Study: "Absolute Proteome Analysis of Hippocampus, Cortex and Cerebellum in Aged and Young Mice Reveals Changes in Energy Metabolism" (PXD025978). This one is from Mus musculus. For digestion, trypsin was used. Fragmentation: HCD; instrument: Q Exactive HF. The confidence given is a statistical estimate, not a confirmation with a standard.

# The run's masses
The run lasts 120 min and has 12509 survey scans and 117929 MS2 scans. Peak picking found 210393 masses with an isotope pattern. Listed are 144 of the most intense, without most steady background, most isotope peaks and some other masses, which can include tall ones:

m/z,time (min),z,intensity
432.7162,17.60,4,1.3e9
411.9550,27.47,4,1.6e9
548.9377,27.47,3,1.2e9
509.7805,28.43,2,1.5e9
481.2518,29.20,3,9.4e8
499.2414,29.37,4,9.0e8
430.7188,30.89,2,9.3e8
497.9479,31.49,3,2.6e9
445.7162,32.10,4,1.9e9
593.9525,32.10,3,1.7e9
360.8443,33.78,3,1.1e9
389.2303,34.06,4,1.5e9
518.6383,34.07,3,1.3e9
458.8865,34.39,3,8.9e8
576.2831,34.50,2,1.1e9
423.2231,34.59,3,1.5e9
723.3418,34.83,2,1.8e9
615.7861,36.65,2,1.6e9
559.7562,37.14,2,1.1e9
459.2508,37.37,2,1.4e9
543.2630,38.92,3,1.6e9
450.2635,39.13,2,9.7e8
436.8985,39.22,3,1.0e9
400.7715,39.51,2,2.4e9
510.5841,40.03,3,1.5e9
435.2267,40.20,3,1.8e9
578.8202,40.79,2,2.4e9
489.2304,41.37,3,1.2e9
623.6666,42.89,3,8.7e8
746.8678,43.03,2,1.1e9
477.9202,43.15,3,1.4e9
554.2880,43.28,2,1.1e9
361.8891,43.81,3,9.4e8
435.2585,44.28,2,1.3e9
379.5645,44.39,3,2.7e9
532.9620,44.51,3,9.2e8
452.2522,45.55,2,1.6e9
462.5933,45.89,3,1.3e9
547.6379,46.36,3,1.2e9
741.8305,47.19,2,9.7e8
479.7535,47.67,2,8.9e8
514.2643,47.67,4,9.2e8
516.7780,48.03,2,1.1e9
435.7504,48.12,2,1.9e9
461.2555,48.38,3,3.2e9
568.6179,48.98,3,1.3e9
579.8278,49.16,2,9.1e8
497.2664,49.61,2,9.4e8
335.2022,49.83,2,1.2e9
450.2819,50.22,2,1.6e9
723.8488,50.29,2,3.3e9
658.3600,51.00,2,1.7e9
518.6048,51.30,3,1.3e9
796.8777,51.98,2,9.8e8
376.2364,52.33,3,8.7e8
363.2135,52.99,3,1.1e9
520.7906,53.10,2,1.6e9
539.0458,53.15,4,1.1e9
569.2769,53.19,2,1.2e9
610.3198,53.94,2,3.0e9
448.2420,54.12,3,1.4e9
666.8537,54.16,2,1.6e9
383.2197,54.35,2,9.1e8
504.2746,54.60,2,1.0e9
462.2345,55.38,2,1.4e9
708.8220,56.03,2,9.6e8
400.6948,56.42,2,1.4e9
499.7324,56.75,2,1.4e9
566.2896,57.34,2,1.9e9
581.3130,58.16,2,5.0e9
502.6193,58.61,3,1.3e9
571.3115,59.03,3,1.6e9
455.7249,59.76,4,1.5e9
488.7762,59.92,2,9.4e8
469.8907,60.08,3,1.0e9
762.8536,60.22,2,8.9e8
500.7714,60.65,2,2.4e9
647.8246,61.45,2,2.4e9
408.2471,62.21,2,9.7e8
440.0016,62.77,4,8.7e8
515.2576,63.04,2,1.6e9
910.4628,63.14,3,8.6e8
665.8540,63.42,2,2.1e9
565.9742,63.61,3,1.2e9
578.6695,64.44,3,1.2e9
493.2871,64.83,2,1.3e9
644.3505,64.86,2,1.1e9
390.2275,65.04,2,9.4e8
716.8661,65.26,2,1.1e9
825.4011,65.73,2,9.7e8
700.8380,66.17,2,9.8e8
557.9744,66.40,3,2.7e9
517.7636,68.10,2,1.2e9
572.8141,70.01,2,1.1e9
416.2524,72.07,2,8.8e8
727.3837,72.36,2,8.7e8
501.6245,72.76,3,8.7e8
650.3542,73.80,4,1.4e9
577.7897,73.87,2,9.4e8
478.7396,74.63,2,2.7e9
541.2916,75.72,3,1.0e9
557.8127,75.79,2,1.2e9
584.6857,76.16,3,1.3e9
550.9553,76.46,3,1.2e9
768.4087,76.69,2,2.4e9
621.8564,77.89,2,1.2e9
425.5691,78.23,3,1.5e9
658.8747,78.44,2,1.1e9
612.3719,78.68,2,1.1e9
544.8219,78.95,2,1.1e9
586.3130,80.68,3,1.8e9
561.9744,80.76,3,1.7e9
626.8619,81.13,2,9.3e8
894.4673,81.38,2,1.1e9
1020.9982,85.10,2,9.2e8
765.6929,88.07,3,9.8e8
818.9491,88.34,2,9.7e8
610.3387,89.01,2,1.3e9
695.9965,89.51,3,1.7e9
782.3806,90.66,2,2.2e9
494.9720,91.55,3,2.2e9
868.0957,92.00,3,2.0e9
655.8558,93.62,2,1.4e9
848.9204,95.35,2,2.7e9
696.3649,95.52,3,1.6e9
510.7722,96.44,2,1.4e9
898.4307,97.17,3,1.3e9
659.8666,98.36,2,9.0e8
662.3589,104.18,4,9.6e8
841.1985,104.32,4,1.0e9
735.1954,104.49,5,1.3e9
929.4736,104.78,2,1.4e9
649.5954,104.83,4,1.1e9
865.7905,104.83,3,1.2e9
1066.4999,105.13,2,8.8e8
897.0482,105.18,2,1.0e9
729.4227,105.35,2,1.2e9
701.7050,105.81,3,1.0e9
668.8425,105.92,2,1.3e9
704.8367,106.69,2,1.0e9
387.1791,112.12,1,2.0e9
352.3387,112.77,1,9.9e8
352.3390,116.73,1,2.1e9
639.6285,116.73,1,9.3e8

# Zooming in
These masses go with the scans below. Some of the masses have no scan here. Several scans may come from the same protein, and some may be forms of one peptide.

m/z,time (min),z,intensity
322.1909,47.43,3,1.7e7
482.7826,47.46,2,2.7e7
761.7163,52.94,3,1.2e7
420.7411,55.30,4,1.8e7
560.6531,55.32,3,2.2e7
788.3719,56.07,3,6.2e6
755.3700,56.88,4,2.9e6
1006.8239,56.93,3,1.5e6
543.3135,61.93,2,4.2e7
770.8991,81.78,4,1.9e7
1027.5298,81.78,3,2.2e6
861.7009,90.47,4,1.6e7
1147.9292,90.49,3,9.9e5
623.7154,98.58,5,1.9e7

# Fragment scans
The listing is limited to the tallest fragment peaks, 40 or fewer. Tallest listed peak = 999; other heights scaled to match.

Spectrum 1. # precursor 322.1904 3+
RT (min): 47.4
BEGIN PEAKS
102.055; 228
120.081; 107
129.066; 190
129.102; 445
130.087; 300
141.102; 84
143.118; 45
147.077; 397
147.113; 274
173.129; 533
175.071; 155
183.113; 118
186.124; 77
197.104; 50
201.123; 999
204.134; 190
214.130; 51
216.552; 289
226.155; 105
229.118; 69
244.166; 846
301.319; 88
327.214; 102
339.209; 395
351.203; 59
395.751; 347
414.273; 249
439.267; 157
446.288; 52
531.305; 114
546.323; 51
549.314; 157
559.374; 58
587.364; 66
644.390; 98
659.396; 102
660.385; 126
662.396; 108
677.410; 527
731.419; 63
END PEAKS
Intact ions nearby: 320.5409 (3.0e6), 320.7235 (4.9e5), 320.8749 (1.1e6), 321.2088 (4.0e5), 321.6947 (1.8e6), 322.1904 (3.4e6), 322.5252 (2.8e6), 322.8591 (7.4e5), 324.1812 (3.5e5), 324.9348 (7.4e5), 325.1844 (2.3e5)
Match: SSIGRLFGK
Posterior probability: 99%
Interpreted peaks: 147.113 (y1) | 204.134 (y2) | 351.203 (y3) | 677.410 (y6) | 339.209 (y6²⁺) | 395.751 (y7²⁺) | 439.267 (y8²⁺) | 175.071 (b2) | 129.102 (y1-H2O) | 130.087 (y1-NH3) | 186.124 (y2-H2O) | 660.385 (y6-NH3) | 147.077 (a2) | 327.214 (int(IGR)) | 120.081 (Imm-F)

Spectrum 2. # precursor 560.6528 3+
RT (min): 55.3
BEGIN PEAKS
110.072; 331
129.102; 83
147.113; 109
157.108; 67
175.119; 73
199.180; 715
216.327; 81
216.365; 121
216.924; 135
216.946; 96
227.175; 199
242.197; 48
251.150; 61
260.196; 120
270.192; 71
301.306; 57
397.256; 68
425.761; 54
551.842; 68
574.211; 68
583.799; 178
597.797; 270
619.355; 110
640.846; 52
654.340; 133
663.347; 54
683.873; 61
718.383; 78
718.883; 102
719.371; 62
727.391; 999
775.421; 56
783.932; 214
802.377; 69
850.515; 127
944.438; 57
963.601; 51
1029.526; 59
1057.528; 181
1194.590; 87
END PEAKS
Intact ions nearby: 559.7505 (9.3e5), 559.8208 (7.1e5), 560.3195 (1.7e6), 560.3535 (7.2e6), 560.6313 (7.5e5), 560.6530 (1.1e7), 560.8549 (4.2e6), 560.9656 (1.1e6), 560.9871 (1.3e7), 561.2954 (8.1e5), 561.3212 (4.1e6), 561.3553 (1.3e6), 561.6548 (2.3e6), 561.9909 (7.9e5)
Match: LLSESNERLQLHLK
Posterior probability: 99%
Interpreted peaks: 147.113 (y1) | 260.196 (y2) | 397.256 (y3) | 619.355 (y10²⁺) | 683.873 (y11²⁺) | 727.391 (y12²⁺) | 783.932 (y13²⁺) | 227.175 (b2) | 129.102 (y1-H2O) | 718.383 (y12-H2O²⁺) | 718.883 (y12-NH3²⁺) | 775.421 (y13-NH3²⁺) | 199.180 (a2) | 242.197 (int(RL-CO)) | 251.150 (int(LH)) | 270.192 (int(RL)) | 110.072 (Imm-H)

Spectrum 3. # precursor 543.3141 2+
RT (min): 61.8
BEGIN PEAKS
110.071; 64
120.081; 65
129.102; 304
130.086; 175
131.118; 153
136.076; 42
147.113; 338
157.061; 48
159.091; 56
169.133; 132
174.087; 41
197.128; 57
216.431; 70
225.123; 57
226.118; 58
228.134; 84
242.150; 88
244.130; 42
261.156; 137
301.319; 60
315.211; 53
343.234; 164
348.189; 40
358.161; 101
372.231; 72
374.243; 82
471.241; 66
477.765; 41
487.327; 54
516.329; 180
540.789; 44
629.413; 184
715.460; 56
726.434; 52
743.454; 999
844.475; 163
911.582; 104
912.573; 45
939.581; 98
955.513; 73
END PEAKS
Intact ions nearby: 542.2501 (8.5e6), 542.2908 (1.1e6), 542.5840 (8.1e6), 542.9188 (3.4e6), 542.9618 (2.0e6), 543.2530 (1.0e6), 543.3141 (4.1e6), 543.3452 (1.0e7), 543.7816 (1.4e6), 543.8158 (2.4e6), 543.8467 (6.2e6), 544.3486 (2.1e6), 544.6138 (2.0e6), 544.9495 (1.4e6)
Match: LQDELLLNK
Posterior probability: 99%
Interpreted peaks: 147.113 (y1) | 261.156 (y2) | 374.243 (y3) | 487.327 (y4) | 844.475 (y7) | 242.150 (b2) | 129.102 (y1-H2O) | 130.086 (y1-NH3) | 244.130 (y2-NH3) | 955.513 (y8-NH3) | 477.765 (y8-H2O²⁺) | 225.123 (b2-NH3) | 358.161 (int(DEL)) | 471.241 (int(DELL))
Further peaks fit a co-eluting peptide: RFLVLNPVK/2 at m/z 543.35, with 343.234 (y3) | 516.329 (b4) | 629.413 (b5) | 743.454 (b6) | 939.581 (b8)

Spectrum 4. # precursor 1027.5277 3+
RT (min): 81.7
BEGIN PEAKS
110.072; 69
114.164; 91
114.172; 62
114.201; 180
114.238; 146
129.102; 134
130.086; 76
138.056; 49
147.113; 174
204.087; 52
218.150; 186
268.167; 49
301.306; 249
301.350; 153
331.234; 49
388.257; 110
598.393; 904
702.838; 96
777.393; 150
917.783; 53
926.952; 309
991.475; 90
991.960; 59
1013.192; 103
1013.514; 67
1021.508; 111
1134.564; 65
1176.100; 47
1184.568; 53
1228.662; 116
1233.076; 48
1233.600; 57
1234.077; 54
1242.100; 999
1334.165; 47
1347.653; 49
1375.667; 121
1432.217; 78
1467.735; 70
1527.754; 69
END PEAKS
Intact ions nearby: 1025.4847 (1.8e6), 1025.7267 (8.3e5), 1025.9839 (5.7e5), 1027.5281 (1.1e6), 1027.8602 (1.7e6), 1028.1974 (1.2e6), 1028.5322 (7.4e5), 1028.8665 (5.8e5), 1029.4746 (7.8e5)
Match: GRMGPPGRESVSLAGTPSDETLATDPLGLAK
Posterior probability: 90%
Interpreted peaks: 147.113 (y1) | 218.150 (y2) | 331.234 (y3) | 388.257 (y4) | 598.393 (y6) | 777.393 (b16²⁺) | 926.952 (b19²⁺) | 991.475 (b20²⁺) | 1242.100 (b25²⁺) | 1375.667 (b28²⁺) | 1432.217 (b29²⁺) | 1467.735 (b30²⁺) | 129.102 (y1-H2O) | 130.086 (y1-NH3) | 268.167 (int(PLG))

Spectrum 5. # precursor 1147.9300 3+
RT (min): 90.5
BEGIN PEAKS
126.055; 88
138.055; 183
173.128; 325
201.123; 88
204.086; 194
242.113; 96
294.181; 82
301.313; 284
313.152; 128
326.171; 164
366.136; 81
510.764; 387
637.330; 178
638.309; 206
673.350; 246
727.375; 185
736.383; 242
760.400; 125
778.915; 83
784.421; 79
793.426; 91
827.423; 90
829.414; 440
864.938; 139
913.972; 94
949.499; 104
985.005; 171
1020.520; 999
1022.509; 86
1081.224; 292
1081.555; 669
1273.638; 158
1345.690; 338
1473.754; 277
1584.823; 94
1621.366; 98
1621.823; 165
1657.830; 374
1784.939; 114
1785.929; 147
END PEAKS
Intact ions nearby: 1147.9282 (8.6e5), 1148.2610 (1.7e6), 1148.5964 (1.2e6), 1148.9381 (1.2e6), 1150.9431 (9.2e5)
Match: SLPGSALELRYSQAPTLPSGAPLDPYGAGSGRAGK
Posterior probability: 60%
Interpreted peaks: 760.400 (y9) | 1020.520 (y11) | 510.764 (y11²⁺) | 1345.690 (y14) | 673.350 (y14²⁺) | 1657.830 (y18) | 829.414 (y18²⁺) | 1621.366 (y33²⁺) | 1081.224 (y33³⁺) | 201.123 (b2) | 1473.754 (b14) | 1784.939 (b17) | 985.005 (b19²⁺) | 827.423 (b16-H2O²⁺) | 173.128 (a2) | 242.113 (int(PGS)) | 313.152 (int(PGSA)) | 326.171 (int(PLD)) | 1081.555 (y33³⁺ iso1) | 1785.929 (b17 iso1)

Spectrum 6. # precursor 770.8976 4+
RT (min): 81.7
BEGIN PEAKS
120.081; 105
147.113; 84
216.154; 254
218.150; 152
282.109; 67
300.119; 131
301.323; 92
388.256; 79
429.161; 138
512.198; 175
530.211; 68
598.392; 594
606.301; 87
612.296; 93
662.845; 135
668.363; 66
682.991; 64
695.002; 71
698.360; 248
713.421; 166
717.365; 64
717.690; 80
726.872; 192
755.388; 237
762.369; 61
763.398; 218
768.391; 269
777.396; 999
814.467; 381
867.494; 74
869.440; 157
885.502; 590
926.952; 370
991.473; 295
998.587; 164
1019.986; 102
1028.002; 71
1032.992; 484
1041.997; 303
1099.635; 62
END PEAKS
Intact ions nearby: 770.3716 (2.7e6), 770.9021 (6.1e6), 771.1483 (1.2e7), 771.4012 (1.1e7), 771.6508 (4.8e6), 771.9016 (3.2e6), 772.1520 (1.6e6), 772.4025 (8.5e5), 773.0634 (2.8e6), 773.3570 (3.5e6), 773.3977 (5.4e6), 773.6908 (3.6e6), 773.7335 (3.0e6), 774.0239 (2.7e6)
Same neutral mass as scan 4, at another charge and at about the same time. The peaks in common include scan 4's b16²⁺, b19²⁺, b20²⁺, y1, y2, y4 and y6.
Match: GRMGPPGRESVSLAGTPSDETLATDPLGLAK
Posterior probability: 99%
Interpreted peaks: 147.113 (y1) | 218.150 (y2) | 388.256 (y4) | 598.392 (y6) | 713.421 (y7) | 814.467 (y8) | 885.502 (y9) | 998.587 (y10) | 1099.635 (y11) | 606.301 (b12²⁺) | 662.845 (b13²⁺) | 698.360 (b14²⁺) | 726.872 (b15²⁺) | 777.396 (b16²⁺) | 869.440 (b18²⁺) | 926.952 (b19²⁺) | 991.473 (b20²⁺) | 1041.997 (b21²⁺) | 695.002 (b21³⁺) | 867.494 (y9-H2O) | 755.388 (y15-H2O²⁺) | 768.391 (b16-H2O²⁺) | 1032.992 (b21-H2O²⁺) | 282.109 (int(PSD-H2O)) | 300.119 (int(PSD)) | 429.161 (int(PSDE)) | 530.211 (int(PSDET))

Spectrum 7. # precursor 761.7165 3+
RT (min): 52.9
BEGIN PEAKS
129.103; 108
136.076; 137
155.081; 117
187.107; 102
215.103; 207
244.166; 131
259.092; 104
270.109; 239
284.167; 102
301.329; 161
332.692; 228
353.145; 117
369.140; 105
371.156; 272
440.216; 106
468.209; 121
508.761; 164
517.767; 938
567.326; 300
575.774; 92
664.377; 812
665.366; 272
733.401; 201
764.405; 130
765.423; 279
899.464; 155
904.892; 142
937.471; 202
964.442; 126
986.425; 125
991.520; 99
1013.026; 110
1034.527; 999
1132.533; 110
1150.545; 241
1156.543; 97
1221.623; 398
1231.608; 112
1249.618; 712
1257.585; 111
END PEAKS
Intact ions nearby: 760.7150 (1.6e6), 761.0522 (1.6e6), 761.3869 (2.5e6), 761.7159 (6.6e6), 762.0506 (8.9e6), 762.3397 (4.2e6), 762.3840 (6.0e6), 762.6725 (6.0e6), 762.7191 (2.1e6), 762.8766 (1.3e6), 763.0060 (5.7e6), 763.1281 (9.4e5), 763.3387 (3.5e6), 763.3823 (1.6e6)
Match: EEAGVPRGEGPAVPGDTPPPTPR
Posterior probability: 90%
Interpreted peaks: 567.326 (y5) | 284.167 (y5²⁺) | 664.377 (y6) | 332.692 (y6²⁺) | 765.423 (y7) | 937.471 (y9) | 1034.527 (y10) | 517.767 (y10²⁺) | 899.464 (y18²⁺) | 1013.026 (y21²⁺) | 259.092 (b2) | 1150.545 (b12) | 575.774 (b12²⁺) | 1249.618 (b13) | 508.761 (y10-H2O²⁺) | 369.140 (b4-H2O) | 468.209 (b5-H2O) | 964.442 (b10-H2O) | 1132.533 (b12-H2O) | 1231.608 (b13-H2O) | 1221.623 (a13) | 155.081 (int(GP)) | 270.109 (int(PGD)) | 371.156 (int(PGDT))

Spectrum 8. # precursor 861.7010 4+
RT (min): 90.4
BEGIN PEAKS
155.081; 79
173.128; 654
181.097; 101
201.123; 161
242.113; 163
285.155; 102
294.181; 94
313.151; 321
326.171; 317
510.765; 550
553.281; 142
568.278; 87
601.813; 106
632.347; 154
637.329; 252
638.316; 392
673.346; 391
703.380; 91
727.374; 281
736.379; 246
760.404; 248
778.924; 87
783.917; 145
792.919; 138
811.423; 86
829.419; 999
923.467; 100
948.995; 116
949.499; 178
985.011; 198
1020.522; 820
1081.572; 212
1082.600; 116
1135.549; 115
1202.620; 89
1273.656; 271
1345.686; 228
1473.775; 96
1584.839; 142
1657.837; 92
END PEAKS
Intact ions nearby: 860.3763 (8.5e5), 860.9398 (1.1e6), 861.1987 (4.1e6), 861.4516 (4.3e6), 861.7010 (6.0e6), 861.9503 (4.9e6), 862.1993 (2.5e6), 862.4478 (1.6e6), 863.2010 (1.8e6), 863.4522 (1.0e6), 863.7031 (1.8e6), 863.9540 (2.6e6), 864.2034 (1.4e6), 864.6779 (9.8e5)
Match: SLPGSALELRYSQAPTLPSGAPLDPYGAGSGRAGK with an M+2 precursor
Posterior probability: 90%
Interpreted peaks: 632.347 (y7) | 703.380 (y8) | 760.404 (y9) | 923.467 (y10) | 1020.522 (y11) | 510.765 (y11²⁺) | 1135.549 (y12) | 568.278 (y12²⁺) | 1345.686 (y14) | 673.346 (y14²⁺) | 1657.837 (y18) | 829.419 (y18²⁺) | 553.281 (y18³⁺) | 201.123 (b2) | 1473.775 (b14) | 1202.620 (b24-H2O²⁺) | 173.128 (a2) | 155.081 (int(PG)) | 242.113 (int(PGS)) | 313.151 (int(PGSA)) | 326.171 (int(PLD))

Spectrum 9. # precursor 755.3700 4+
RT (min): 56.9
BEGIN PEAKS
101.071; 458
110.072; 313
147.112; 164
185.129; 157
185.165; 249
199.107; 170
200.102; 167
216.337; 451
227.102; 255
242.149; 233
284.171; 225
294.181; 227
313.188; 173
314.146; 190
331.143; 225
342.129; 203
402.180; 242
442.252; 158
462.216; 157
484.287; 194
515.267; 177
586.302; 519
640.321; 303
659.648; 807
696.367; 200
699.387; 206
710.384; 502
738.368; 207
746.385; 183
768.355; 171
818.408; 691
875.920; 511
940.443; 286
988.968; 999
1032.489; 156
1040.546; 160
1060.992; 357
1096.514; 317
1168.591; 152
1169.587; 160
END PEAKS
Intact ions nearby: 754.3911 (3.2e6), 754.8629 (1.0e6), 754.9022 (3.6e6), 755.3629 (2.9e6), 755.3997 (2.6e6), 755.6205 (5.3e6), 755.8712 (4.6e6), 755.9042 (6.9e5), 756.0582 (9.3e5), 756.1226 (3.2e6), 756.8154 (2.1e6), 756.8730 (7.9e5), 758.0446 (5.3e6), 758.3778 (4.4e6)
Match: MAQALALQAGSPEDGAPPRGSESTPDSLHK
Posterior probability: 99%
Interpreted peaks: 147.112 (y1) | 284.171 (y2) | 484.287 (y4) | 696.367 (y6) | 818.408 (y16²⁺) | 875.920 (y17²⁺) | 940.443 (y18²⁺) | 988.968 (y19²⁺) | 659.648 (y19³⁺) | 1032.489 (y20²⁺) | 1060.992 (y21²⁺) | 1096.514 (y22²⁺) | 331.143 (b3) | 402.180 (b4) | 515.267 (b5) | 586.302 (b6) | 699.387 (b7) | 185.129 (int(AL)) | 199.107 (int(TP)) | 200.102 (int(AQ)) | 227.102 (int(PE)) | 242.149 (int(LQ)) | 313.188 (int(QAL)) | 342.129 (int(PED)) | 101.071 (Imm-Q) | 110.072 (Imm-H)

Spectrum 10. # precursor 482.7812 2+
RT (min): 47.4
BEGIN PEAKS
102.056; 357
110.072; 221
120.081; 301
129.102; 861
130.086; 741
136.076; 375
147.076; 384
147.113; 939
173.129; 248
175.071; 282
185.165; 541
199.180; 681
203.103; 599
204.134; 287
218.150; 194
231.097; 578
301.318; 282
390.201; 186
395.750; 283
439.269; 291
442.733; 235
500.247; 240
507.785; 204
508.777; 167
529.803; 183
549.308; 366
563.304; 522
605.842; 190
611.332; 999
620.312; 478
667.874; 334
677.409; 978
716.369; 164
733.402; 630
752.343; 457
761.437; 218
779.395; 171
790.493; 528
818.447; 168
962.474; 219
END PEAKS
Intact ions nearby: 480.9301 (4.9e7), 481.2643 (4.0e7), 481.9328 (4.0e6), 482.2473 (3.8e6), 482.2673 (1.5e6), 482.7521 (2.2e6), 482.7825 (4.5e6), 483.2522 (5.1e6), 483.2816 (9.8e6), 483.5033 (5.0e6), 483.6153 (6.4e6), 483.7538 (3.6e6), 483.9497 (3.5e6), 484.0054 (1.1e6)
The same neutral mass as scan 1, at another charge and at about the same time. Recurring here: scan 1's b2, y1, y2, y6, y7²⁺ and y8²⁺.
Match: SSIGRLFGK
Posterior probability: 99%
Interpreted peaks: 147.113 (y1) | 204.134 (y2) | 677.409 (y6) | 790.493 (y7) | 395.750 (y7²⁺) | 439.269 (y8²⁺) | 175.071 (b2) | 761.437 (b7) | 818.447 (b8) | 129.102 (y1-H2O) | 130.086 (y1-NH3) | 147.076 (a2) | 120.081 (Imm-F)

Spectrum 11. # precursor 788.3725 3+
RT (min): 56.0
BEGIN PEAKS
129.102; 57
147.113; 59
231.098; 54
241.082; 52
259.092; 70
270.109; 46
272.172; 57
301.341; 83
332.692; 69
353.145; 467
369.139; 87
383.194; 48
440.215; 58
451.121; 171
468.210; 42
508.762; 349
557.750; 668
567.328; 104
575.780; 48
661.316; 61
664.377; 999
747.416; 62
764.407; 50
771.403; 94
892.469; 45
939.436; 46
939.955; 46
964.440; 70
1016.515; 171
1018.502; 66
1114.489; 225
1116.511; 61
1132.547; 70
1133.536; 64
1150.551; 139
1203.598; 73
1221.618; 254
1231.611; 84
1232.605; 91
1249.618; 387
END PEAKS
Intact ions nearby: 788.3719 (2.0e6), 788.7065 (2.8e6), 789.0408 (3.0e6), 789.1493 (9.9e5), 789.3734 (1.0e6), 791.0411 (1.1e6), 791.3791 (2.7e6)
Compared with scan 7, the neutral mass is about 79.97 Da heavier. Shared peaks include that scan's b2, b12, b12²⁺, b13, y5, y6 and y6²⁺. Moved by the same mass, divided by the ion's charge: scan 7's y10 to 1114.489, y10²⁺ to 557.750.
Match: EEAGVPRGEGPAVPGDT(ph)PPPTPR
Posterior probability: 90%
Interpreted peaks: 272.172 (y2) | 567.328 (y5) | 664.377 (y6) | 332.692 (y6²⁺) | 1114.489 (y10) | 557.750 (y10²⁺) | 259.092 (b2) | 1150.551 (b12) | 575.780 (b12²⁺) | 1249.618 (b13) | 747.416 (y7-H3PO4) | 1016.515 (y10-H3PO4) | 508.762 (y10-H3PO4²⁺) | 241.082 (b2-H2O) | 369.139 (b4-H2O) | 468.210 (b5-H2O) | 964.440 (b10-H2O) | 1132.547 (b12-H2O) | 1231.611 (b13-H2O) | 231.098 (a2) | 1221.618 (a13) | 270.109 (int(PGD)) | 451.121 (int(PGDT(ph))) | 1232.605 (b13-H2O iso1)

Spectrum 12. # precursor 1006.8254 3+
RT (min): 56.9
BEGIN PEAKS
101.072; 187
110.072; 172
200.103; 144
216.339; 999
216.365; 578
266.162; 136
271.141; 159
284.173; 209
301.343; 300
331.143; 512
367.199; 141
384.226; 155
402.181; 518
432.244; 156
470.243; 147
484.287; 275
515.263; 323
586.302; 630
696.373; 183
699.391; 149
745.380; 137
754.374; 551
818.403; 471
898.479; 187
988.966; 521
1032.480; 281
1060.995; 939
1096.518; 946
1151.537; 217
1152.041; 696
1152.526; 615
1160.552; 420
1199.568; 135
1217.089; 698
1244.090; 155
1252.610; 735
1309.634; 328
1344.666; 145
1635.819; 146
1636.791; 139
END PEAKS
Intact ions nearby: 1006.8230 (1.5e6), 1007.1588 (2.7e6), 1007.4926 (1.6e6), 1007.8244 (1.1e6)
Same neutral mass as scan 9, in a different charge state and at about the same time. Shared peaks include scan 9's y2, y4, y6, y16²⁺, y19²⁺, y20²⁺, y21²⁺ and y22²⁺.
Match: MAQALALQAGSPEDGAPPRGSESTPDSLHK
Posterior probability: 90%
Interpreted peaks: 284.173 (y2) | 484.287 (y4) | 696.373 (y6) | 754.374 (y14²⁺) | 1635.819 (y16) | 818.403 (y16²⁺) | 988.966 (y19²⁺) | 1032.480 (y20²⁺) | 1060.995 (y21²⁺) | 1096.518 (y22²⁺) | 1160.552 (y23²⁺) | 1217.089 (y24²⁺) | 1252.610 (y25²⁺) | 1344.666 (y27²⁺) | 331.143 (b3) | 402.181 (b4) | 515.263 (b5) | 586.302 (b6) | 699.391 (b7) | 898.479 (b9) | 266.162 (y2-H2O) | 745.380 (y14-H2O²⁺) | 1151.537 (y23-H2O²⁺) | 1152.041 (y23-NH3²⁺) | 1244.090 (y25-NH3²⁺) | 200.103 (int(AQ)) | 271.141 (int(AQA)) | 384.226 (int(AQAL)) | 101.072 (Imm-Q) | 110.072 (Imm-H)

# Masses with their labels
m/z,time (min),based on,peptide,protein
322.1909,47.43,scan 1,SSIGRLFGK,Ppfia3 (or a close relative)
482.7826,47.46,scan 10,SSIGRLFGK,Ppfia3 (or a close relative)
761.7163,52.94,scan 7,EEAGVPRGEGPAVPGDTPPPTPR,Ppfia3
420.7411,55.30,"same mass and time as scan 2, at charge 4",LLSESNERLQLHLK,Ppfia3
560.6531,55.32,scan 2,LLSESNERLQLHLK,Ppfia3
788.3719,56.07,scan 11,EEAGVPRGEGPAVPGDT(ph)PPPTPR,Ppfia3
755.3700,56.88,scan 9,MAQALALQAGSPEDGAPPRGSESTPDSLHK,Ppfia3
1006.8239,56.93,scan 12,MAQALALQAGSPEDGAPPRGSESTPDSLHK,Ppfia3
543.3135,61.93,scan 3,LQDELLLNK,Ppfia3
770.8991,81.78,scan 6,GRMGPPGRESVSLAGTPSDETLATDPLGLAK,Ppfia3
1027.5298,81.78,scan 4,GRMGPPGRESVSLAGTPSDETLATDPLGLAK,Ppfia3
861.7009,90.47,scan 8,SLPGSALELRYSQAPTLPSGAPLDPYGAGSGRAGK with an M+2 precursor,Ppfia3
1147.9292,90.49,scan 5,SLPGSALELRYSQAPTLPSGAPLDPYGAGSGRAGK (uncertain),"Ppfia3, if the peptide is right"
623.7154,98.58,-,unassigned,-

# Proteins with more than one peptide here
- Scans 1, 2, 3, 4, 6, 7, 8, 9, 10, 11 and 12: 7 peptides of Liprin-alpha-3 (Ppfia3, P60469). These scans cover residues 437-450, 472-480, 508-542, 698-720, 727-756, 765-773 and 777-807 of its 1194 residues. 1 of the peptides could also come from a close relative. Scan 5 may belong here too.